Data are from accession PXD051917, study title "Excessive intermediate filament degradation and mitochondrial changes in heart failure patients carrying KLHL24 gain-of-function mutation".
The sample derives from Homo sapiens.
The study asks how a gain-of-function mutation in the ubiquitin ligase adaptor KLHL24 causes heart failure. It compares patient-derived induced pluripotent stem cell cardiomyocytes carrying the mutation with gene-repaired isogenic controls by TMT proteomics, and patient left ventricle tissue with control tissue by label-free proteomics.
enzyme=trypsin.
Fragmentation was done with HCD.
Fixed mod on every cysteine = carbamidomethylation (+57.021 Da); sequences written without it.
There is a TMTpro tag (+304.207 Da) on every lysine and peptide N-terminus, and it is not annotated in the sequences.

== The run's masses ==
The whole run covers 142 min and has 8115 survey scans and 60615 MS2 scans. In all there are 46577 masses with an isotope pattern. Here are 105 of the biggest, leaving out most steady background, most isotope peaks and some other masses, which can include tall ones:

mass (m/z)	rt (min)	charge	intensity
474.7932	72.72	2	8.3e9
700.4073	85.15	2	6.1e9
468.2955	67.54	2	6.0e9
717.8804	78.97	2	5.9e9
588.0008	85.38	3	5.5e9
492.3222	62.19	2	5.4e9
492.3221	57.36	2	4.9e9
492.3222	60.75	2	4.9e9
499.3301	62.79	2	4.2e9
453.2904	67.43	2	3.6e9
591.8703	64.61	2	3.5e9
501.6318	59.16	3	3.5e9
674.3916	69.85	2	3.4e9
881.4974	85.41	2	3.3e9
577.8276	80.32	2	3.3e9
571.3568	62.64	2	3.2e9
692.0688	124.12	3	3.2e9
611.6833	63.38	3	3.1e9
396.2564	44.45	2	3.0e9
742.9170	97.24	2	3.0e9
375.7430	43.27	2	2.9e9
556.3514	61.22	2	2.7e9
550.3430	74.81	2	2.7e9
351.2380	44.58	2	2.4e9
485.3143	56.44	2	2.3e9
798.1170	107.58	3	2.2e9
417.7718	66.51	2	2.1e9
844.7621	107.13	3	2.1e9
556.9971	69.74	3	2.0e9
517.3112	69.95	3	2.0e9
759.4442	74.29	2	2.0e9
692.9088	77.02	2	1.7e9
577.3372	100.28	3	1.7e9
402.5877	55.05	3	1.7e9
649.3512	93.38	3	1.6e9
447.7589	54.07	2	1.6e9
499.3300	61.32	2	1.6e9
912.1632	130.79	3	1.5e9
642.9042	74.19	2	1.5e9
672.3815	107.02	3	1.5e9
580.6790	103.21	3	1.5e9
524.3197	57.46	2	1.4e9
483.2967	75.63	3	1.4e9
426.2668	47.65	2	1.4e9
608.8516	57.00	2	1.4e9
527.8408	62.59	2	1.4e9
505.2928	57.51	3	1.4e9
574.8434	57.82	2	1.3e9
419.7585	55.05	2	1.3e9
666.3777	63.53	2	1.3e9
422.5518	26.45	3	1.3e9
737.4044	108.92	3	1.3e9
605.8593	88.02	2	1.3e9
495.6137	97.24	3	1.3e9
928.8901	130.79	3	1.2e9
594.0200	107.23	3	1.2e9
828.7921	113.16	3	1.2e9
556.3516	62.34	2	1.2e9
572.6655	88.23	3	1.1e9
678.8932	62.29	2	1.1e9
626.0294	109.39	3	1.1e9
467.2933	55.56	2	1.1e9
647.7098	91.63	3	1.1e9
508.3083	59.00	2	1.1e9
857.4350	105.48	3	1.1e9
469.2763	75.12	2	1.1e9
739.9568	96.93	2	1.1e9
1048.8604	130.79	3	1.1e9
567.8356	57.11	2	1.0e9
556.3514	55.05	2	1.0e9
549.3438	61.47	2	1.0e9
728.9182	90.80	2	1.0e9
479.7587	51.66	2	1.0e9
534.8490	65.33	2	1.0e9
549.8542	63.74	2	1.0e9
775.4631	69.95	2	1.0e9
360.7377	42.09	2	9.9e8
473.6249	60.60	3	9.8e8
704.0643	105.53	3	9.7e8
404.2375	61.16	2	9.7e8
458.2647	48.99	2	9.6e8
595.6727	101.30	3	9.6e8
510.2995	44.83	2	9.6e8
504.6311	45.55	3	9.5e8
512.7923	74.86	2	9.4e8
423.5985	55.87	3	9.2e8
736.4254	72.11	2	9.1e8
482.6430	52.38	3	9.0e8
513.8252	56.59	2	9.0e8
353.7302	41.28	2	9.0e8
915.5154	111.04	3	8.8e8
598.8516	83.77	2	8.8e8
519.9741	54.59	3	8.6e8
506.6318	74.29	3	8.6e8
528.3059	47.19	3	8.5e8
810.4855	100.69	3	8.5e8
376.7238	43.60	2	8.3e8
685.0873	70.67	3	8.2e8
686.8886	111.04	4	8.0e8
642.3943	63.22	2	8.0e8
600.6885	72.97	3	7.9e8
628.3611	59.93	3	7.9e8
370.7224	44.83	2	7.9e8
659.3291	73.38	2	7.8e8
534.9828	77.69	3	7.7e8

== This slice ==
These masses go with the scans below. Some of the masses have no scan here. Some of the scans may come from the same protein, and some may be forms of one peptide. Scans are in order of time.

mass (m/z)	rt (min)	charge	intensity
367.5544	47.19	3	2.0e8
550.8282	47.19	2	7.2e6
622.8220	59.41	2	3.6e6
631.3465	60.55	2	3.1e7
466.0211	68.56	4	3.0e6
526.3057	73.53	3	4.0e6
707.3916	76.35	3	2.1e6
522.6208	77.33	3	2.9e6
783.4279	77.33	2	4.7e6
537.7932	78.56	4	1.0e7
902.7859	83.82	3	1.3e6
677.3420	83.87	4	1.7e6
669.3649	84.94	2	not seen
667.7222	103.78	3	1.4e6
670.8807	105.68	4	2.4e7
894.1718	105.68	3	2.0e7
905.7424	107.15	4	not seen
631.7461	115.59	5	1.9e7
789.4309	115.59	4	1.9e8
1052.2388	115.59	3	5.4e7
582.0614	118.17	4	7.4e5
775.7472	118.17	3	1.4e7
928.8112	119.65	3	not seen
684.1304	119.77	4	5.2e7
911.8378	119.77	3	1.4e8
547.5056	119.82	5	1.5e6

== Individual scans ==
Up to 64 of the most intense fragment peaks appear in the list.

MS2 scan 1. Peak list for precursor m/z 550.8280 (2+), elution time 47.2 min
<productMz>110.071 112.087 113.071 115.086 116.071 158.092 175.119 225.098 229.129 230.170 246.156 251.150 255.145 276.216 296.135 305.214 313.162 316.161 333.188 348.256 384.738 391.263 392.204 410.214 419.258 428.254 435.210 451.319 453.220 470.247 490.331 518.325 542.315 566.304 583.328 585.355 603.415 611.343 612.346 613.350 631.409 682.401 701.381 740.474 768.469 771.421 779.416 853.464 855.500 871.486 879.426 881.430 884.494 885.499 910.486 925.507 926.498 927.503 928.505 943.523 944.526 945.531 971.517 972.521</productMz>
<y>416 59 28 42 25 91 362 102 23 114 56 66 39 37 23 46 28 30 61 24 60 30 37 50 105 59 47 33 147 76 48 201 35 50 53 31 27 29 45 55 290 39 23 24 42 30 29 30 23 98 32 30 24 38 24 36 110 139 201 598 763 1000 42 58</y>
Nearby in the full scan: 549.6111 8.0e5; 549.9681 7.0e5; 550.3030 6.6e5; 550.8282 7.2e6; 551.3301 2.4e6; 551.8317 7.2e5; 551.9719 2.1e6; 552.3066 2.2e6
Interpretation: NVLHSAR
Match probability: 99%
From: Fumarate hydratase, mitochondrial (FH, P07954)
Annotation: 110.071 -> H immonium | 112.087 -> R-NH3 immonium | 158.092 -> y1-NH3 | 175.119 -> y1 | 229.129 -> y2-NH3 | 246.156 -> y2 | 296.135 -> int(HSA) | 305.214 -> cleaved tag | 316.161 -> y3-NH3 | 333.188 -> y3 | 384.738 -> b4²⁺ | 391.263 -> a1 | 419.258 -> b1 | 428.254 -> b5²⁺ | 453.220 -> y4-NH3 | 470.247 -> y4 | 490.331 -> a2 | 518.325 -> b2 | 542.315 -> precursor-NH3²⁺ | 566.304 -> y5-NH3 | 583.328 -> y5 | 603.415 -> a3 | 631.409 -> b3 | 682.401 -> y6 | 740.474 -> a4 | 768.469 -> b4 | 855.500 -> b5

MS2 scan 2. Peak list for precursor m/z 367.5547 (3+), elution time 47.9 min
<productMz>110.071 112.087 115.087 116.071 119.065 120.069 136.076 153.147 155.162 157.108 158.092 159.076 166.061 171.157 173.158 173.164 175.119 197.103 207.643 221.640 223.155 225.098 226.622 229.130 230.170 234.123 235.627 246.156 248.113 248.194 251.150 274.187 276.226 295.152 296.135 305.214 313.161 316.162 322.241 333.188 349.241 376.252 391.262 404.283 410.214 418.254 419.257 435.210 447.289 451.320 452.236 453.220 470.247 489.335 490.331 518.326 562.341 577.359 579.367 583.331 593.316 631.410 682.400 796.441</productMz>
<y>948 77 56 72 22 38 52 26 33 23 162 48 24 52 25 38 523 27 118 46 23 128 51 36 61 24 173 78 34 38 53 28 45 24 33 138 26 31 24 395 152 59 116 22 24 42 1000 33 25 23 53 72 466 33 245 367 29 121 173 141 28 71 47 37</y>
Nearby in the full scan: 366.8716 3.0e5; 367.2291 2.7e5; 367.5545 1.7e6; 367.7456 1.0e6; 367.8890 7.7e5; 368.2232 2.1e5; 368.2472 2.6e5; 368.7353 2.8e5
Same neutral mass as scan 1, in a different charge state. The peaks in common include scan 1's b2, b3, y1, y2, y3, y4, y5 and y6.
Interpretation: NVLHSAR
Match probability: 99%
From: Fumarate hydratase, mitochondrial (FH, P07954)
Annotation: 110.071 -> H immonium | 112.087 -> R-NH3 immonium | 157.108 -> y1-H2O | 158.092 -> y1-NH3 | 159.076 -> int(SA) | 175.119 -> y1 | 197.103 -> int(HS-CO) | 223.155 -> int(LH-CO) | 225.098 -> int(HS) | 226.622 -> y4-H2O²⁺ | 229.130 -> y2-NH3 | 235.627 -> y4²⁺ | 246.156 -> y2 | 251.150 -> int(LH) | 296.135 -> int(HSA) | 305.214 -> cleaved tag | 316.162 -> y3-NH3 | 333.188 -> y3 | 391.262 -> a1 | 419.257 -> b1 | 452.236 -> y4-H2O | 453.220 -> y4-NH3 | 470.247 -> y4 | 490.331 -> a2 | 518.326 -> b2 | 583.331 -> y5 | 631.410 -> b3 | 682.400 -> y6

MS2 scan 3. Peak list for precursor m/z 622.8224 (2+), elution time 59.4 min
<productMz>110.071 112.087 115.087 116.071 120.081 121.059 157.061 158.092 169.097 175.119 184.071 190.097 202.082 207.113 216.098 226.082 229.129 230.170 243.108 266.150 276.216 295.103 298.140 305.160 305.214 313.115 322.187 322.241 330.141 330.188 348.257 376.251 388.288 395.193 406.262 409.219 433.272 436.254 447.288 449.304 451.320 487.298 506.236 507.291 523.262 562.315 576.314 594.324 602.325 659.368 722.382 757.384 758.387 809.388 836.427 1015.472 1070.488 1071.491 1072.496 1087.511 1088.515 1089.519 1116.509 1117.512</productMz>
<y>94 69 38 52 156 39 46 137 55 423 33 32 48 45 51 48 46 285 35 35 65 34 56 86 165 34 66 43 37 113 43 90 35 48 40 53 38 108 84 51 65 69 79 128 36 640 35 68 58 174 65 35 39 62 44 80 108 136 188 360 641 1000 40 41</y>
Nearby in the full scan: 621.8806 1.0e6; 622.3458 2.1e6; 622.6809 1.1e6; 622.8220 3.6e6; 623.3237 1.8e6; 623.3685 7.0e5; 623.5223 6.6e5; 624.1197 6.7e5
Interpretation: MASQNSFR
Match probability: 99%
From: Fumarate hydratase, mitochondrial (FH, P07954)
Annotation: 112.087 -> R-NH3 immonium | 120.081 -> F immonium | 158.092 -> y1-NH3 | 175.119 -> y1 | 305.160 -> y2-NH3 | 305.214 -> cleaved tag | 322.187 -> y2 | 330.141 -> int(SQN) | 409.219 -> y3 | 436.254 -> b1 | 506.236 -> y4-NH3 | 507.291 -> b2 | 523.262 -> y4 | 576.314 -> b3-H2O | 594.324 -> b3 | 722.382 -> b4 | 809.388 -> y7 | 836.427 -> b5

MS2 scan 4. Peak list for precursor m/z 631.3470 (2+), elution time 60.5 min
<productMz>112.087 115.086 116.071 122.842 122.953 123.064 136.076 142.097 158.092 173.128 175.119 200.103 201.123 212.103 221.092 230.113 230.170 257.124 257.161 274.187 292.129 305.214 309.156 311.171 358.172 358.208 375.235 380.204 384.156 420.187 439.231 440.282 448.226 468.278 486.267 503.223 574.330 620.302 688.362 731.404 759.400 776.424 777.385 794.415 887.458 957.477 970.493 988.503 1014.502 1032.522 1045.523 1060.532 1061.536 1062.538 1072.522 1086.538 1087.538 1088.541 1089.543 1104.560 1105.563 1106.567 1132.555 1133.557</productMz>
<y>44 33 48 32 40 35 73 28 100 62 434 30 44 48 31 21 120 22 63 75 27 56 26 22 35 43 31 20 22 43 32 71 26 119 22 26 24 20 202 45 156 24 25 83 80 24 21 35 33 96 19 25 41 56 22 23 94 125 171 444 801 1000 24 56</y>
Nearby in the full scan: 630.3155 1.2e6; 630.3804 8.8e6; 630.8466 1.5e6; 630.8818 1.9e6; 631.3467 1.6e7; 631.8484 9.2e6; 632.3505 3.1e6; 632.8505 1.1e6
Interpretation: YYGAQTVR
Match probability: 99%
From: Fumarate hydratase, mitochondrial (FH, P07954)
Annotation: 112.087 -> R-NH3 immonium | 136.076 -> Y immonium | 158.092 -> y1-NH3 | 175.119 -> y1 | 257.124 -> int(GAQ) | 257.161 -> y2-NH3 | 274.187 -> y2 | 292.129 -> int(YGA) | 305.214 -> cleaved tag | 358.172 -> int(GAQT) | 358.208 -> y3-NH3 | 375.235 -> y3 | 420.187 -> int(YGAQ) | 440.282 -> a1 | 468.278 -> b1 | 486.267 -> y4-NH3 | 574.330 -> y5 | 688.362 -> b3 | 731.404 -> a4 | 759.400 -> b4 | 777.385 -> y7-NH3 | 794.415 -> y7 | 887.458 -> b5 | 970.493 -> b6-H2O | 988.503 -> b6

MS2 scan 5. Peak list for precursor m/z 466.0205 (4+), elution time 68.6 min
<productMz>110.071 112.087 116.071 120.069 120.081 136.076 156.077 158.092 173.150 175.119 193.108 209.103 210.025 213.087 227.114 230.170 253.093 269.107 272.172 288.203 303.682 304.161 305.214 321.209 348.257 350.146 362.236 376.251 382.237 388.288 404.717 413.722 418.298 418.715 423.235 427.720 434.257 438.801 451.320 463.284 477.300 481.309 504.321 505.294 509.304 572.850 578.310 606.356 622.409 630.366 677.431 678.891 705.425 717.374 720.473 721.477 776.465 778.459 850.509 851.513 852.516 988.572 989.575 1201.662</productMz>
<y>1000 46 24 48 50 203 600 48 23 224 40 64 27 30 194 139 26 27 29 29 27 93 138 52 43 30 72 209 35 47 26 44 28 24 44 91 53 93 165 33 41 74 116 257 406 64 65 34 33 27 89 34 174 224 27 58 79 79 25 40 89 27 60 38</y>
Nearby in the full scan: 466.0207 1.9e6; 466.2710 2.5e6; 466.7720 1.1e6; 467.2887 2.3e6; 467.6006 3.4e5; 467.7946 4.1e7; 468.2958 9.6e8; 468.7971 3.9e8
Interpretation: AEPDHMVLGKR
Match probability: 99%
From: Isoleucine--tRNA ligase, cytoplasmic (IARS1, P41252)
Annotation: 110.071 -> H immonium | 112.087 -> R-NH3 immonium | 158.092 -> y1-NH3 | 175.119 -> y1 | 305.214 -> cleaved tag | 348.257 -> a1 | 350.146 -> int(PDH) | 376.251 -> b1 | 382.237 -> y7³⁺ | 418.715 -> b5-H2O²⁺ | 427.720 -> b5²⁺ | 438.801 -> y5²⁺ | 477.300 -> a2 | 504.321 -> y6²⁺ | 505.294 -> b2 | 572.850 -> y7²⁺ | 630.366 -> y8²⁺ | 678.891 -> y9²⁺ | 717.374 -> b4

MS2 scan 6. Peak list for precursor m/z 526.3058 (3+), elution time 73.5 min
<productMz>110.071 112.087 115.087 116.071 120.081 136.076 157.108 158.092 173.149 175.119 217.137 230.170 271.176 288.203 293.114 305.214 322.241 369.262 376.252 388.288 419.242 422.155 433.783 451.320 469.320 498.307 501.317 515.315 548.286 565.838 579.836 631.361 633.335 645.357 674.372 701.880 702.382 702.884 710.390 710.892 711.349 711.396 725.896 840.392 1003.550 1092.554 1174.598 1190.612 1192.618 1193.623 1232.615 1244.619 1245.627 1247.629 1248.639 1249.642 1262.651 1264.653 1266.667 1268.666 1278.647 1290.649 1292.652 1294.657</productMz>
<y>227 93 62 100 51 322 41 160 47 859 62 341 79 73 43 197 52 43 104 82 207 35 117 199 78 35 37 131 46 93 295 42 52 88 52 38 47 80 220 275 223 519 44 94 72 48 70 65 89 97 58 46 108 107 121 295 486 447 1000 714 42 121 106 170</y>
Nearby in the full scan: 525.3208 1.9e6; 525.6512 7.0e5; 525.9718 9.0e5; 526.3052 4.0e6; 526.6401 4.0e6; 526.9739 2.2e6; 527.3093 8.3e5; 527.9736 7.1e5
Interpretation: KEYEMLR
Match probability: 99%
From: E3 ubiquitin-protein ligase BRE1A (RNF20, Q5VTR2) (or a close relative)
Annotation: 112.087 -> R-NH3 immonium | 136.076 -> Y immonium | 157.108 -> y1-H2O | 158.092 -> y1-NH3 | 175.119 -> y1 | 271.176 -> y2-NH3 | 288.203 -> y2 | 305.214 -> cleaved tag | 369.262 -> b1²⁺ | 419.242 -> y3 | 422.155 -> int(EYE) | 433.783 -> b2²⁺ | 515.315 -> b3²⁺ | 548.286 -> y4 | 579.836 -> b4²⁺ | 645.357 -> b5²⁺ | 711.349 -> y5 | 840.392 -> y6

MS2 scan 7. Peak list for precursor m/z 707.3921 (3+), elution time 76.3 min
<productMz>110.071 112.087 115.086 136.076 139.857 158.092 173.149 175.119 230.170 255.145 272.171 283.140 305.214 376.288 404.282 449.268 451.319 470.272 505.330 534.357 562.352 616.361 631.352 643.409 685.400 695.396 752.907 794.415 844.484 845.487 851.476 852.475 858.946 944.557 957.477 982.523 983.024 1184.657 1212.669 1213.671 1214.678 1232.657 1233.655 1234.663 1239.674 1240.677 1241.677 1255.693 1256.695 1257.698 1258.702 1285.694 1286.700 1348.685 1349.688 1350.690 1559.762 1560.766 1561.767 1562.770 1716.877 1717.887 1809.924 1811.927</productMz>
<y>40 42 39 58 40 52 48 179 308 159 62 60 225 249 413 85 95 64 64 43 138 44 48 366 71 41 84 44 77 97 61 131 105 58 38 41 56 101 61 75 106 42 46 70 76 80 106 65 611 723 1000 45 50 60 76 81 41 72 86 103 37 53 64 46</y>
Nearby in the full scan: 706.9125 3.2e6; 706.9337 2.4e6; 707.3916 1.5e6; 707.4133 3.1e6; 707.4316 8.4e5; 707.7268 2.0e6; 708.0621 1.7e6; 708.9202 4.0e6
Interpretation: VPN(deam)DKYYGAQTVR
Match probability: 98%
From: Fumarate hydratase, mitochondrial (FH, P07954)
Annotation: 112.087 -> R-NH3 immonium | 136.076 -> Y immonium | 158.092 -> y1-NH3 | 175.119 -> y1 | 305.214 -> cleaved tag | 376.288 -> a1 | 404.282 -> b1 | 616.361 -> b3 | 631.352 -> y6 | 695.396 -> y9²⁺ | 752.907 -> y10²⁺ | 794.415 -> y7 | 858.946 -> y12²⁺ | 957.477 -> y8 | 1716.877 -> y12 | 1717.887 -> y12 iso1

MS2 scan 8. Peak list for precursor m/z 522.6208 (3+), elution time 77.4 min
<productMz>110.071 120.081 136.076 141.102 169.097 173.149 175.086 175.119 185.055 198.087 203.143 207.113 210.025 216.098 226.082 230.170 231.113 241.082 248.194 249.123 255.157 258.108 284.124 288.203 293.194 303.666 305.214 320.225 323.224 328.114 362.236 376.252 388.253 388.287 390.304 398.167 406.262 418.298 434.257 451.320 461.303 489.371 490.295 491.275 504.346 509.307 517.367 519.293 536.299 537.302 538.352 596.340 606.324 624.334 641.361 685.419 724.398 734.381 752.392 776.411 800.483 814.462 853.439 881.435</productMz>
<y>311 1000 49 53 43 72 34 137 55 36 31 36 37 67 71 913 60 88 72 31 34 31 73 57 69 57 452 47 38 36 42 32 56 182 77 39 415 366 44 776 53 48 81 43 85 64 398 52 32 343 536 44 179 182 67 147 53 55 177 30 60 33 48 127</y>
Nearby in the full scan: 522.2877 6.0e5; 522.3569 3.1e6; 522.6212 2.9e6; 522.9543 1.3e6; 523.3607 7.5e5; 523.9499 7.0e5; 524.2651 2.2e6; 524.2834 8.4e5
Interpretation: TMSQEFSK
Match probability: 99%
From: E3 ubiquitin-protein ligase BRE1A (RNF20, Q5VTR2)
Annotation: 120.081 -> F immonium | 198.087 -> int(SQ-H2O) | 216.098 -> int(SQ) | 258.108 -> int(QE) | 305.214 -> cleaved tag | 406.262 -> b1 | 451.320 -> y1 | 509.307 -> a2 | 519.293 -> b2-H2O | 537.302 -> b2 | 538.352 -> y2 | 596.340 -> a3 | 606.324 -> b3-H2O | 624.334 -> b3 | 685.419 -> y3 | 724.398 -> a4 | 734.381 -> b4-H2O | 752.392 -> b4 | 814.462 -> y4 | 853.439 -> a5 | 881.435 -> b5

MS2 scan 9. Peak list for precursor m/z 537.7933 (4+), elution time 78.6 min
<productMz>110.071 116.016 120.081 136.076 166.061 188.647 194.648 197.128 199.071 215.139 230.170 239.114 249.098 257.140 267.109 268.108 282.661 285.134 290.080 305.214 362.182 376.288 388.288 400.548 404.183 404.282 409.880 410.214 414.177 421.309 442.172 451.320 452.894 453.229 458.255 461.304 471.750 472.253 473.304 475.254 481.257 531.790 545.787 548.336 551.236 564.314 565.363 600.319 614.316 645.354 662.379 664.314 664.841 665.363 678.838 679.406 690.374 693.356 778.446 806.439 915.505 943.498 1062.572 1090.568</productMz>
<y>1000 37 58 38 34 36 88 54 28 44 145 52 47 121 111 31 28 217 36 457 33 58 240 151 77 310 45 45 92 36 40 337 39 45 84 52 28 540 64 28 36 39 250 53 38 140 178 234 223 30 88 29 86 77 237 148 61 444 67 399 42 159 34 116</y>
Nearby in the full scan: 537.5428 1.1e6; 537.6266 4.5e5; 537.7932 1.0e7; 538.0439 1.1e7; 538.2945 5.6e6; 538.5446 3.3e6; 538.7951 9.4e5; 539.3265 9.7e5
Interpretation: VCEIHFHEINNK
Match probability: 99%
From: RNA-binding protein Musashi homolog 2 (MSI2, Q96DH6) (or a close relative)
Annotation: 110.071 -> H immonium | 120.081 -> F immonium | 239.114 -> int(HE-CO) | 249.098 -> int(HE-H2O) | 257.140 -> int(HF-CO) | 267.109 -> int(HE) | 285.134 -> int(HF) | 290.080 -> int(CE) | 305.214 -> cleaved tag | 376.288 -> a1 | 404.282 -> b1 | 409.880 -> b7³⁺ | 410.214 -> b7³⁺ iso1 | 414.177 -> int(FHE) | 451.320 -> y1 | 452.894 -> b8³⁺ | 453.229 -> b8³⁺ iso1 | 472.253 -> b5²⁺ | 545.787 -> b6²⁺ | 548.336 -> y2-NH3 | 551.236 -> int(HFHE) | 564.314 -> b2 | 565.363 -> y2 | 614.316 -> b7²⁺ | 662.379 -> y3-NH3 | 665.363 -> a3 | 678.838 -> b8²⁺ | 679.406 -> y3 | 693.356 -> b3 | 778.446 -> a4 | 806.439 -> b4 | 915.505 -> a5 | 943.498 -> b5 | 1062.572 -> a6 | 1090.568 -> b6

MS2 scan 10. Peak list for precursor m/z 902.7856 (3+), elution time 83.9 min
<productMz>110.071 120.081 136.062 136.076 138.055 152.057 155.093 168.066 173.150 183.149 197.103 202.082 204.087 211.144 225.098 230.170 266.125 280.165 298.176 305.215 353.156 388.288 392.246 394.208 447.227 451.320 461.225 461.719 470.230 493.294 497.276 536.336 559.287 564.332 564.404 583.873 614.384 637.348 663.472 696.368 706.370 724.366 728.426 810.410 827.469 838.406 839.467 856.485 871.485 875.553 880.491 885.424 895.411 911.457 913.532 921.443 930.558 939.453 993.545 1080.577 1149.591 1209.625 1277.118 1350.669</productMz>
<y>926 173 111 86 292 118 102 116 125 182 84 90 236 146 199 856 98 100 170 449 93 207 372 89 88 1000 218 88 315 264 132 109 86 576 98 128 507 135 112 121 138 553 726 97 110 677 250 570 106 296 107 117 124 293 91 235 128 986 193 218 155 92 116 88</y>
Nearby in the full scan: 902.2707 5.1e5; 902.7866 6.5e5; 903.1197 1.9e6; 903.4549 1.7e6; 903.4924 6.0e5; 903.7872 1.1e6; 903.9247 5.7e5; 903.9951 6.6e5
Interpretation: STACNTPLSNFESHQNYK
Match probability: 99%
From: Isoleucine--tRNA ligase, cytoplasmic (IARS1, P41252)
Annotation: 110.071 -> H immonium | 120.081 -> F immonium | 136.076 -> Y immonium | 183.149 -> int(PL-CO) | 197.103 -> int(SH-CO) | 202.082 -> int(SN) | 211.144 -> int(PL) | 225.098 -> int(SH) | 266.125 -> int(HQ) | 280.165 -> int(PLS-H2O) | 298.176 -> int(PLS) | 305.215 -> cleaved tag | 353.156 -> int(SHQ) | 392.246 -> b1 | 451.320 -> y1 | 493.294 -> b2 | 497.276 -> y5²⁺ | 536.336 -> a3 | 559.287 -> int(PLSNF) | 564.332 -> b3 | 614.384 -> y2 | 696.368 -> a4 | 724.366 -> b4 | 728.426 -> y3 | 810.410 -> a5 | 838.406 -> b5 | 839.467 -> y4-NH3 | 856.485 -> y4 | 911.457 -> a6 | 921.443 -> b6-H2O | 939.453 -> b6 | 993.545 -> y5 | 1080.577 -> y6 | 1149.591 -> b8 | 1209.625 -> y7 | 1350.669 -> b10

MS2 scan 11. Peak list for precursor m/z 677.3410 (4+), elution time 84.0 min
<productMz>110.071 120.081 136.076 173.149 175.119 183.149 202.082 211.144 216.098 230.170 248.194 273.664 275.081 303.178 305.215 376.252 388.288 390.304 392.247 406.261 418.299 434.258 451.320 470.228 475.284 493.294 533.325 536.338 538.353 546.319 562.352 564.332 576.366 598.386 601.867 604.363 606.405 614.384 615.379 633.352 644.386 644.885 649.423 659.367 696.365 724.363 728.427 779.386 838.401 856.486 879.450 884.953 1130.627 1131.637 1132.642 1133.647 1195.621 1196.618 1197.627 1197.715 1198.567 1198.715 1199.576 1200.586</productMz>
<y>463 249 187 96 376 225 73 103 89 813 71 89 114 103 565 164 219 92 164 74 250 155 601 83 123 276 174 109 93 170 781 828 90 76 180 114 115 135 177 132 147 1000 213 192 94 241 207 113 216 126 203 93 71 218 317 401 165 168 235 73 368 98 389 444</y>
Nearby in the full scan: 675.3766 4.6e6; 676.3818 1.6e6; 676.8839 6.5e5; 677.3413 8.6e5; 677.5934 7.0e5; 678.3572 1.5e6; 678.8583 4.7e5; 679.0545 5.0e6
Same neutral mass as scan 10, in a different charge state and at about the same time. Recurring here: scan 10's b2, b3, b4, b5, y1, y2, y3 and y4.
Interpretation: STACNTPLSNFESHQNYK
Match probability: 99%
From: Isoleucine--tRNA ligase, cytoplasmic (IARS1, P41252)
Annotation: 110.071 -> H immonium | 120.081 -> F immonium | 136.076 -> Y immonium | 305.215 -> cleaved tag | 392.247 -> b1 | 451.320 -> y1 | 475.284 -> b2-H2O | 493.294 -> b2 | 536.338 -> a3 | 546.319 -> b3-H2O | 564.332 -> b3 | 614.384 -> y2 | 696.365 -> a4 | 724.363 -> b4 | 728.427 -> y3 | 779.386 -> y10²⁺ | 838.401 -> b5 | 856.486 -> y4

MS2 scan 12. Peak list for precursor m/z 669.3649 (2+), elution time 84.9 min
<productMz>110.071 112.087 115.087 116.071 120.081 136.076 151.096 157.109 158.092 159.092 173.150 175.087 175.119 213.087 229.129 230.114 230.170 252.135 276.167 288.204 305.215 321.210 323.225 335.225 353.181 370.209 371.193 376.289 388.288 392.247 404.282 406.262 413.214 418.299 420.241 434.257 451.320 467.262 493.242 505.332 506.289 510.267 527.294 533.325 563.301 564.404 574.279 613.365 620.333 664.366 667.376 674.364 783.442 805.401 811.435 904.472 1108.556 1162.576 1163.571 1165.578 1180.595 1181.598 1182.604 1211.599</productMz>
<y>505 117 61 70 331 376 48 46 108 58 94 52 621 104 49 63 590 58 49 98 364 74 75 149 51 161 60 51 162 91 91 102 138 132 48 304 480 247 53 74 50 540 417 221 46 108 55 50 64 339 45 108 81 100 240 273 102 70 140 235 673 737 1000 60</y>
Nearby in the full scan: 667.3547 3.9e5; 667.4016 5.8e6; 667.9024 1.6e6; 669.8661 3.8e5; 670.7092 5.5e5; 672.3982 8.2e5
Interpretation: EVMFPPGTR
Match probability: 99%
From: RNA-binding protein Musashi homolog 2 (MSI2, Q96DH6)
Annotation: 112.087 -> R-NH3 immonium | 120.081 -> F immonium | 157.109 -> y1-H2O | 158.092 -> y1-NH3 | 175.119 -> y1 | 252.135 -> int(PPG) | 276.167 -> y2 | 305.215 -> cleaved tag | 353.181 -> int(PPGT) | 406.262 -> a1 | 413.214 -> y4-NH3 | 434.257 -> b1 | 505.332 -> a2 | 510.267 -> y5-NH3 | 527.294 -> y5 | 533.325 -> b2 | 664.366 -> b3 | 674.364 -> y6 | 783.442 -> a4 | 805.401 -> y7 | 811.435 -> b4 | 904.472 -> y8

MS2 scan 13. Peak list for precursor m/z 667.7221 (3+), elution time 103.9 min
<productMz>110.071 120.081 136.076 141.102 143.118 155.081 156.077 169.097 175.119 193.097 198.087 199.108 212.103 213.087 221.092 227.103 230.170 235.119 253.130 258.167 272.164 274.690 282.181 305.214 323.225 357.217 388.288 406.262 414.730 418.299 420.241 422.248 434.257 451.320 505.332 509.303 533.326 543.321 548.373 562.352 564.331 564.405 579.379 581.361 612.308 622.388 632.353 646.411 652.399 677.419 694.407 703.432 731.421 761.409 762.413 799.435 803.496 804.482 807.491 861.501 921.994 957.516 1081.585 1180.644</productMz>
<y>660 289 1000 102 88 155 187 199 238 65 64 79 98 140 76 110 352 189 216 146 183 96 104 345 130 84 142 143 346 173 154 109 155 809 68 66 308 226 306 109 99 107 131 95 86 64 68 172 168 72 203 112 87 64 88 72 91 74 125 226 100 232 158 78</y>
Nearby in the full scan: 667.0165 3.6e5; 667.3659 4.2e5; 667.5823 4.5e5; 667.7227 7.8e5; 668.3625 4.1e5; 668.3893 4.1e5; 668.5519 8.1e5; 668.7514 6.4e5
Interpretation: EVIGTGYGILDQK
Match probability: 99%
From: Protein canopy homolog 3 (CNPY3, Q9BT09)
Annotation: 136.076 -> Y immonium | 305.214 -> cleaved tag | 406.262 -> a1 | 434.257 -> b1 | 451.320 -> y1 | 505.332 -> a2 | 533.326 -> b2 | 562.352 -> y2-NH3 | 579.379 -> y2 | 646.411 -> b3 | 694.407 -> y3 | 703.432 -> b4 | 804.482 -> b5 | 807.491 -> y4 | 861.501 -> b6 | 1081.585 -> b8 | 1180.644 -> y8-NH3

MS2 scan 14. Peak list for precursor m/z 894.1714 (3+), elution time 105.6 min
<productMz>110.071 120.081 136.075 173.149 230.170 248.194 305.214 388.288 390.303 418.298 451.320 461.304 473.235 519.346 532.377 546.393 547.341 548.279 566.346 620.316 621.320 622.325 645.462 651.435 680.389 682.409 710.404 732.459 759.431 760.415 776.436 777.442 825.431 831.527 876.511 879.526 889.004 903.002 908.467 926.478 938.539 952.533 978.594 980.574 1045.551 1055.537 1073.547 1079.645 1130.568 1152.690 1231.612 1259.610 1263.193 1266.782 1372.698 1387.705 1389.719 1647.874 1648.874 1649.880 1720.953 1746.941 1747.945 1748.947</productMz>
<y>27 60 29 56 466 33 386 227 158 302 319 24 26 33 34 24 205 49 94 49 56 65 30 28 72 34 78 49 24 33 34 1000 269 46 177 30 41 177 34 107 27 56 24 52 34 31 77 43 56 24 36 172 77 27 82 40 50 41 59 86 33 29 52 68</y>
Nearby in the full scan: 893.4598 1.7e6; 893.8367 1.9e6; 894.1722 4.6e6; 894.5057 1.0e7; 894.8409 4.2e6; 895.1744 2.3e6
Interpretation: IEYDTFGELKVPNDK
Match probability: 99%
From: Fumarate hydratase, mitochondrial (FH, P07954)
Annotation: 120.081 -> F immonium | 136.075 -> Y immonium | 305.214 -> cleaved tag | 390.303 -> a1 | 418.298 -> b1 | 451.320 -> y1 | 519.346 -> a2 | 532.377 -> int(KV) | 546.393 -> int(LK) | 547.341 -> b2 | 566.346 -> y2 | 645.462 -> int(LKV) | 680.389 -> y3 | 682.409 -> a3 | 710.404 -> b3 | 732.459 -> int(GELK) | 759.431 -> y4-H2O | 760.415 -> y4-NH3 | 777.442 -> y4 | 825.431 -> b4 | 876.511 -> y5 | 903.002 -> b10²⁺ | 908.467 -> b5-H2O | 926.478 -> b5 | 952.533 -> b11²⁺ | 1045.551 -> a6 | 1055.537 -> b6-H2O | 1073.547 -> b6 | 1130.568 -> b7 | 1231.612 -> a8 | 1259.610 -> b8 | 1372.698 -> b9

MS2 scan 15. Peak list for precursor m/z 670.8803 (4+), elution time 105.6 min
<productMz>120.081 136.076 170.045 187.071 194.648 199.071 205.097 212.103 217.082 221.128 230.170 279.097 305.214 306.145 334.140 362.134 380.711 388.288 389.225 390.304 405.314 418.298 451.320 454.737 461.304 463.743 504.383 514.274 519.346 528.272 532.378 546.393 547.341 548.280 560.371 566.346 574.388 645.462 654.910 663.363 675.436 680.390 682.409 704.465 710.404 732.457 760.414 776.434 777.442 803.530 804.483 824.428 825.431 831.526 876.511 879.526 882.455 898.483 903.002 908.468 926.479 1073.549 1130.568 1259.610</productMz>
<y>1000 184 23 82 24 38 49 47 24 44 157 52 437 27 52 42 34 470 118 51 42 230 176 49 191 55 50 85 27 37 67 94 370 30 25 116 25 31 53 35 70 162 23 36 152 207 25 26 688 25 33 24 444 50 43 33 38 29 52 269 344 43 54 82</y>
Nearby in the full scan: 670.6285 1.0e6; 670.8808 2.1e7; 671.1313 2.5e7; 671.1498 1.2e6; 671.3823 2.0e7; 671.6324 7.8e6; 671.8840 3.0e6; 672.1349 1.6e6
Same neutral mass as scan 14, at another charge and at about the same time. Shared peaks include that scan's b7, b8, b10²⁺, y1, y2, y3, y4 and y5.
Interpretation: IEYDTFGELKVPNDK
Match probability: 99%
From: Fumarate hydratase, mitochondrial (FH, P07954)
Annotation: 120.081 -> F immonium | 136.076 -> Y immonium | 187.071 -> int(GE) | 199.071 -> int(DT-H2O) | 205.097 -> int(FG) | 212.103 -> int(PN) | 217.082 -> int(DT) | 279.097 -> int(YD) | 305.214 -> cleaved tag | 306.145 -> int(TFG) | 334.140 -> int(FGE) | 380.711 -> y4-NH3²⁺ | 389.225 -> y4²⁺ | 390.304 -> a1 | 418.298 -> b1 | 451.320 -> y1 | 504.383 -> int(KV-CO) | 519.346 -> a2 | 532.378 -> int(KV) | 546.393 -> int(LK) | 547.341 -> b2 | 566.346 -> y2 | 645.462 -> int(LKV) | 654.910 -> y6²⁺ | 663.363 -> y3-NH3 | 675.436 -> int(ELK) | 680.390 -> y3 | 682.409 -> a3 | 710.404 -> b3 | 732.457 -> int(GELK) | 760.414 -> y4-NH3 | 777.442 -> y4 | 804.483 -> y9²⁺ | 825.431 -> b4 | 876.511 -> y5 | 898.483 -> a5 | 903.002 -> b10²⁺ | 908.468 -> b5-H2O | 926.479 -> b5 | 1073.549 -> b6 | 1130.568 -> b7 | 1259.610 -> b8

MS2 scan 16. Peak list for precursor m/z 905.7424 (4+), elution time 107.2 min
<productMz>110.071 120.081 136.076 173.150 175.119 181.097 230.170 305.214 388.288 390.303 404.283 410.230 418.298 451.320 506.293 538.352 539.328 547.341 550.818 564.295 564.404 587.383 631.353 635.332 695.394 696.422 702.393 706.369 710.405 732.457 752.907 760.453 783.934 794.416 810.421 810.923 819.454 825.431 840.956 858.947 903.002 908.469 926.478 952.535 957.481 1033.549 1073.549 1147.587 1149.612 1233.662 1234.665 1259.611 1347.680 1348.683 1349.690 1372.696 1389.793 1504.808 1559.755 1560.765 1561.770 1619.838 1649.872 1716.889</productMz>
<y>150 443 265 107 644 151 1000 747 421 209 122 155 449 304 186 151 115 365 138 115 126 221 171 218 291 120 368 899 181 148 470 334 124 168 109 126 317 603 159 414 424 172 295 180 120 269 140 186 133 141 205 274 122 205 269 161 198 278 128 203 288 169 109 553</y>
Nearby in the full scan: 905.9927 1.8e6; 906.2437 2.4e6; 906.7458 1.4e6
Relative to scan 7, this peptide measures about 1499.79 Da heavier. Recurring here: that scan's y1, y6, y7, y8, y9²⁺, y10²⁺, y12 and y12²⁺.
Interpretation: IEYDTFGELKVPN(deam)DKYYGAQTVR
Match probability: 99%
From: Fumarate hydratase, mitochondrial (FH, P07954)
Annotation: 120.081 -> F immonium | 136.076 -> Y immonium | 175.119 -> y1 | 305.214 -> cleaved tag | 390.303 -> a1 | 418.298 -> b1 | 547.341 -> b2 | 631.353 -> y6 | 695.394 -> y9²⁺ | 710.405 -> b3 | 732.457 -> int(GELK) | 752.907 -> y10²⁺ | 794.416 -> y7 | 810.421 -> y11²⁺ | 810.923 -> y11²⁺ iso1 | 825.431 -> b4 | 858.947 -> y12²⁺ | 903.002 -> b10²⁺ | 926.478 -> b5 | 952.535 -> b11²⁺ | 957.481 -> y8 | 1073.549 -> b6 | 1259.611 -> b8 | 1372.696 -> b9 | 1389.793 -> y9 | 1504.808 -> y10 | 1619.838 -> y11 | 1716.889 -> y12

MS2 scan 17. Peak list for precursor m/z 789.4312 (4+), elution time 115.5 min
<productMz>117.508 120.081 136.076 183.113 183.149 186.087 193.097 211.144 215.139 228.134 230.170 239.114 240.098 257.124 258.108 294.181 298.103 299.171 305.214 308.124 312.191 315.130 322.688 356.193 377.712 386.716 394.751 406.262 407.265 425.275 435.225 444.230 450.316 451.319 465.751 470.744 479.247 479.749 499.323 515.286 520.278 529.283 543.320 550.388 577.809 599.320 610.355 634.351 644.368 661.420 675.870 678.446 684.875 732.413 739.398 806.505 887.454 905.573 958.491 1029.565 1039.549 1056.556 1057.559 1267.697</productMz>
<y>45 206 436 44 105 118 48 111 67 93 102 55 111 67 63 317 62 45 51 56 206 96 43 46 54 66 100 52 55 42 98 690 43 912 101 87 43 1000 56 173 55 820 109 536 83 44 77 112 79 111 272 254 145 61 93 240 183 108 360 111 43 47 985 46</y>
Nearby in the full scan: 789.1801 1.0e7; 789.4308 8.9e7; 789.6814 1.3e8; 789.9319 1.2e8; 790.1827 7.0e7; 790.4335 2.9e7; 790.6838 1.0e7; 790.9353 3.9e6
Interpretation: THTQDAVPLTLGQEFSGYVQQVK
Match probability: 99%
From: Fumarate hydratase, mitochondrial (FH, P07954)
Annotation: 120.081 -> F immonium | 136.076 -> Y immonium | 183.149 -> int(PL-CO) | 186.087 -> int(GQ) | 211.144 -> int(PL) | 215.139 -> int(LT) | 228.134 -> int(VQ) | 239.114 -> int(HT) | 240.098 -> int(QE-H2O) | 257.124 -> int(QQ) | 258.108 -> int(QE) | 294.181 -> int(PLT-H2O) | 299.171 -> int(LGQ) | 305.214 -> cleaved tag | 308.124 -> int(SGY) | 312.191 -> int(PLT) | 315.130 -> int(QDA) | 322.688 -> b3²⁺ | 356.193 -> int(VQQ) | 377.712 -> b4-H2O²⁺ | 386.716 -> b4²⁺ | 406.262 -> b1 | 425.275 -> int(PLTL) | 435.225 -> b5-H2O²⁺ | 444.230 -> b5²⁺ | 451.319 -> y1 | 470.744 -> b6-H2O²⁺ | 479.749 -> b6²⁺ | 520.278 -> b7-H2O²⁺ | 529.283 -> b7²⁺ | 543.320 -> b2 | 550.388 -> y2 | 577.809 -> b8²⁺ | 610.355 -> int(PLTLGQ) | 634.351 -> b9²⁺ | 644.368 -> b3 | 661.420 -> y3-NH3 | 675.870 -> b10-H2O²⁺ | 678.446 -> y3 | 684.875 -> b10²⁺ | 732.413 -> b11-H2O²⁺ | 806.505 -> y4 | 887.454 -> b5 | 905.573 -> y5 | 958.491 -> b6 | 1029.565 -> a7 | 1039.549 -> b7-H2O | 1057.559 -> b7 | 1267.697 -> b9

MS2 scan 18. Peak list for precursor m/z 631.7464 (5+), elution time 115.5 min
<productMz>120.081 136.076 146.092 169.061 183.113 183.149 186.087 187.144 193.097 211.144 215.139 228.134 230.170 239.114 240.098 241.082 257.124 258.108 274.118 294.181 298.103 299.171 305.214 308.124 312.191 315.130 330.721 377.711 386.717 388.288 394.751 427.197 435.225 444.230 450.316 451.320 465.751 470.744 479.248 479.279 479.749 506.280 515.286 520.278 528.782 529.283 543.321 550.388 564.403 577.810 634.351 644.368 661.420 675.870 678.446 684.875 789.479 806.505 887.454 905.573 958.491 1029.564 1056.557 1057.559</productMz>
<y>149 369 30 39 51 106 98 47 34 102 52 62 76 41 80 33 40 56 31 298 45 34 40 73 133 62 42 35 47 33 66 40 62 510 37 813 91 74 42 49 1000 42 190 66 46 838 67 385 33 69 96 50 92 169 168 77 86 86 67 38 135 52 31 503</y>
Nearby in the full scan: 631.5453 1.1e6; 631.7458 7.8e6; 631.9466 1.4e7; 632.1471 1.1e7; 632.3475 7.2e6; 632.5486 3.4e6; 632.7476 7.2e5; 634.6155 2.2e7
The same neutral mass as scan 17, in a different charge state and at about the same time. The peaks in common include that scan's b8²⁺, b9²⁺, b10²⁺, y1, y2, y3, y4 and y5.
Interpretation: THTQDAVPLTLGQEFSGYVQQVK
Match probability: 99%
From: Fumarate hydratase, mitochondrial (FH, P07954)
Annotation: 120.081 -> F immonium | 136.076 -> Y immonium | 183.149 -> int(PL-CO) | 186.087 -> int(GQ) | 187.144 -> int(LT-CO) | 211.144 -> int(PL) | 215.139 -> int(LT) | 228.134 -> int(VQ) | 239.114 -> int(HT) | 240.098 -> int(QE-H2O) | 257.124 -> int(QQ) | 258.108 -> int(QE) | 294.181 -> int(PLT-H2O) | 299.171 -> int(LGQ) | 305.214 -> cleaved tag | 308.124 -> int(SGY) | 312.191 -> int(PLT) | 315.130 -> int(QDA) | 377.711 -> b4-H2O²⁺ | 386.717 -> b4²⁺ | 435.225 -> b5-H2O²⁺ | 444.230 -> b5²⁺ | 451.320 -> y1 | 470.744 -> b6-H2O²⁺ | 479.749 -> b6²⁺ | 520.278 -> b7-H2O²⁺ | 529.283 -> b7²⁺ | 543.321 -> b2 | 550.388 -> y2 | 577.810 -> b8²⁺ | 634.351 -> b9²⁺ | 644.368 -> b3 | 661.420 -> y3-NH3 | 675.870 -> b10-H2O²⁺ | 678.446 -> y3 | 684.875 -> b10²⁺ | 789.479 -> y4-NH3 | 806.505 -> y4 | 887.454 -> b5 | 905.573 -> y5 | 958.491 -> b6 | 1029.564 -> a7 | 1057.559 -> b7

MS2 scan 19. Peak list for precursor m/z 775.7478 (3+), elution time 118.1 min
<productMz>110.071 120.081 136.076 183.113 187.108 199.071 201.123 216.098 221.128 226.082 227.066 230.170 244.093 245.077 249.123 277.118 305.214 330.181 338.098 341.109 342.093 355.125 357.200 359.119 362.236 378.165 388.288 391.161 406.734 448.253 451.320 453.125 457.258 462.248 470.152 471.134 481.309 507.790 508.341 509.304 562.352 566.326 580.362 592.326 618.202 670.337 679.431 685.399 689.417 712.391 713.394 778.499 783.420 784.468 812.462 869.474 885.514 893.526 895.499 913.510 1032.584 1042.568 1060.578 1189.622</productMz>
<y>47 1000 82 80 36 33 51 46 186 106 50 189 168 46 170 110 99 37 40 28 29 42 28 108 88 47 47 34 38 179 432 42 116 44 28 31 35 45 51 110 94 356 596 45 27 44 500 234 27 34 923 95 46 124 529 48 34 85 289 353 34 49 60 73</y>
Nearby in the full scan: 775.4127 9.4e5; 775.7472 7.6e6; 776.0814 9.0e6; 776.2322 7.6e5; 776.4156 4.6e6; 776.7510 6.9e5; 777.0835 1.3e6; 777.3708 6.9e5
Interpretation: GFGFVTFENEDVVEK
Match probability: 99%
From: RNA-binding protein Musashi homolog 2 (MSI2, Q96DH6)
Annotation: 120.081 -> F immonium | 183.113 -> int(VT-H2O) | 201.123 -> int(VT) | 216.098 -> int(EN-CO) | 221.128 -> int(TF-CO) | 226.082 -> int(EN-H2O) | 227.066 -> int(ED-H2O) | 244.093 -> int(EN) | 245.077 -> int(ED) | 249.123 -> int(TF) | 277.118 -> int(FE) | 305.214 -> cleaved tag | 341.109 -> int(NED-H2O) | 359.119 -> int(NED) | 362.236 -> b1 | 378.165 -> int(TFE) | 391.161 -> int(FEN) | 451.320 -> y1 | 481.309 -> a2 | 509.304 -> b2 | 562.352 -> y2-H2O | 566.326 -> b3 | 580.362 -> y2 | 679.431 -> y3 | 685.399 -> a4 | 713.394 -> b4 | 778.499 -> y4 | 784.468 -> a5 | 812.462 -> b5 | 885.514 -> a6 | 893.526 -> y5 | 895.499 -> b6-H2O | 913.510 -> b6 | 1032.584 -> a7 | 1042.568 -> b7-H2O | 1060.578 -> b7 | 1189.622 -> b8

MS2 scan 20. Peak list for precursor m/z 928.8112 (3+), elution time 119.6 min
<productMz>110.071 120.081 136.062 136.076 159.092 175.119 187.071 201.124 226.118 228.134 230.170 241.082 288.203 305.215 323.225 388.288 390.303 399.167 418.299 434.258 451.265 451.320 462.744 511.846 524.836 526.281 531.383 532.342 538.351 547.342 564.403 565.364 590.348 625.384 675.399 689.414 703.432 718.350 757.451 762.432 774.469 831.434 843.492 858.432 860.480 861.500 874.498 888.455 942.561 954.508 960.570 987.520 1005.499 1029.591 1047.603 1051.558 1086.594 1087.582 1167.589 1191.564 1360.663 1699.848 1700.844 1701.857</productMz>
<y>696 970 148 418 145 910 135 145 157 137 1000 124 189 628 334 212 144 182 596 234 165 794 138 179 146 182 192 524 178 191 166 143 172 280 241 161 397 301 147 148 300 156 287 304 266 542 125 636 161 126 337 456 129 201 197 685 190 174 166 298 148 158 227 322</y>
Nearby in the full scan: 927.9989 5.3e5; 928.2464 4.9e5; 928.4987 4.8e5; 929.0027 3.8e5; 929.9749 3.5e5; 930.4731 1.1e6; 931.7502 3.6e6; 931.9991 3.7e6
Interpretation: LLGDASVSFTENCVVGIQANTER
Match probability: 99%
From: Fumarate hydratase, mitochondrial (FH, P07954)
Annotation: 120.081 -> F immonium | 175.119 -> y1 | 305.215 -> cleaved tag | 390.303 -> a1 | 418.299 -> b1 | 531.383 -> b2 | 703.432 -> b4 | 718.350 -> y6 | 774.469 -> b5 | 831.434 -> y7 | 843.492 -> b6-H2O | 861.500 -> b6 | 888.455 -> y8 | 942.561 -> b7-H2O | 960.570 -> b7 | 987.520 -> y9 | 1029.591 -> b8-H2O | 1047.603 -> b8 | 1086.594 -> y10 | 1360.663 -> y12

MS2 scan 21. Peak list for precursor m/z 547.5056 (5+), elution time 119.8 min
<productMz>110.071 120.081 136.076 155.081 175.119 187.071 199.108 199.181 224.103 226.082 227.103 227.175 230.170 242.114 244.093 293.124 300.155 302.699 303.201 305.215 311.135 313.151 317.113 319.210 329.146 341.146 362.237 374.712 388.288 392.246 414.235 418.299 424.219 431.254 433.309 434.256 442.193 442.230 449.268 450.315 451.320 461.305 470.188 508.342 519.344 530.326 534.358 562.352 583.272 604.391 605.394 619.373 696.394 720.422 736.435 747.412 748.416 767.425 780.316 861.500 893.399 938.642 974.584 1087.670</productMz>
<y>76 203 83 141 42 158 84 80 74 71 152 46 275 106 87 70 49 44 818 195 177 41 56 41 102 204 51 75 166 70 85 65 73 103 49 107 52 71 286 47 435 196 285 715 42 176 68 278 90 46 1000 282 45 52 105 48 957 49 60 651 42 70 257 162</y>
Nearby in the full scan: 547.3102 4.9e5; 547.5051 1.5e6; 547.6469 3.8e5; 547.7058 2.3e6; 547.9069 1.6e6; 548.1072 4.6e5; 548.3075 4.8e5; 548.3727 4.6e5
Interpretation: SGLGELILPENEPGSSIMPGK
Match probability: 99%
From: Fumarate hydratase, mitochondrial (FH, P07954)
Annotation: 155.081 -> int(PG) | 187.071 -> int(GE) | 199.108 -> int(PE-CO) | 199.181 -> int(LI-CO) | 224.103 -> int(PGS-H2O) | 226.082 -> int(EN-H2O) | 227.103 -> int(PE) | 227.175 -> int(LI) | 242.114 -> int(PGS) | 244.093 -> int(EN) | 300.155 -> int(LGE) | 303.201 -> y3²⁺ | 305.215 -> cleaved tag | 329.146 -> int(PGSS) | 341.146 -> int(PEN) | 392.246 -> b1 | 431.254 -> b2-H2O | 433.309 -> y1-H2O | 442.230 -> int(PGSSI) | 449.268 -> b2 | 451.320 -> y1 | 470.188 -> int(PENE) | 508.342 -> y2 | 534.358 -> a3 | 562.352 -> b3 | 605.394 -> y3 | 619.373 -> b4 | 720.422 -> a5 | 736.435 -> y4 | 748.416 -> b5 | 861.500 -> b6 | 974.584 -> b7 | 1087.670 -> b8

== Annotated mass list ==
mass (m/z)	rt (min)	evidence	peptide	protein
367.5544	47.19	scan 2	NVLHSAR	FH
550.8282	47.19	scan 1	NVLHSAR	FH
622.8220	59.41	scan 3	MASQNSFR	FH
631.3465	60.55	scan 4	YYGAQTVR	FH
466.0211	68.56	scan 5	AEPDHMVLGKR	IARS1
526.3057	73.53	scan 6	KEYEMLR	RNF20 (or a close relative)
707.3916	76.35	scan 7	VPN(deam)DKYYGAQTVR	FH
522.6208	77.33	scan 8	TMSQEFSK	RNF20
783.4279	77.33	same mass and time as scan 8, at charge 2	TMSQEFSK	RNF20
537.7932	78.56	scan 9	VCEIHFHEINNK	MSI2 (or a close relative)
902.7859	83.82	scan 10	STACNTPLSNFESHQNYK	IARS1
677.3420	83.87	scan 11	STACNTPLSNFESHQNYK	IARS1
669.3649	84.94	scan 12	EVMFPPGTR	MSI2
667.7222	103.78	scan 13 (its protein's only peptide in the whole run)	EVIGTGYGILDQK	CNPY3 (rests on one peptide)
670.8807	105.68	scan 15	IEYDTFGELKVPNDK	FH
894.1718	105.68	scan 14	IEYDTFGELKVPNDK	FH
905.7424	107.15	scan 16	IEYDTFGELKVPN(deam)DKYYGAQTVR	FH
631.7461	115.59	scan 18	THTQDAVPLTLGQEFSGYVQQVK	FH
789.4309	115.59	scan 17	THTQDAVPLTLGQEFSGYVQQVK	FH
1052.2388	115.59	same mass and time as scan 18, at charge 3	THTQDAVPLTLGQEFSGYVQQVK	FH
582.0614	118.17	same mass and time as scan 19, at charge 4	GFGFVTFENEDVVEK	MSI2
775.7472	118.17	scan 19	GFGFVTFENEDVVEK	MSI2
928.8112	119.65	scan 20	LLGDASVSFTENCVVGIQANTER	FH
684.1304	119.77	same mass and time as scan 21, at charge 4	SGLGELILPENEPGSSIMPGK	FH
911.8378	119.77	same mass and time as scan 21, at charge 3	SGLGELILPENEPGSSIMPGK	FH
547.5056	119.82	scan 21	SGLGELILPENEPGSSIMPGK	FH

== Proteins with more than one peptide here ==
- Scans 1, 2, 3, 4, 7, 14, 15, 16, 17, 18, 20 and 21: 9 peptides of Fumarate hydratase, mitochondrial (FH, P07954). These scans cover residues 44-74, 234-256, 351-371 and 415-444 of its 510 residues.
- Scans 5, 10 and 11: 2 peptides of Isoleucine--tRNA ligase, cytoplasmic (IARS1, P41252). These scans cover residues 182-199 and 894-904 of its 1262 residues.
- Scans 6 and 8: 2 peptides of E3 ubiquitin-protein ligase BRE1A (RNF20, Q5VTR2). These scans cover residues 245-252 and 450-456 of its 975 residues. 1 of the peptides could also come from a close relative.
- Scans 9, 12 and 19: 3 peptides of RNA-binding protein Musashi homolog 2 (MSI2, Q96DH6). These scans cover residues 152-178 and 189-197 of its 328 residues. 1 of the peptides could also come from a close relative.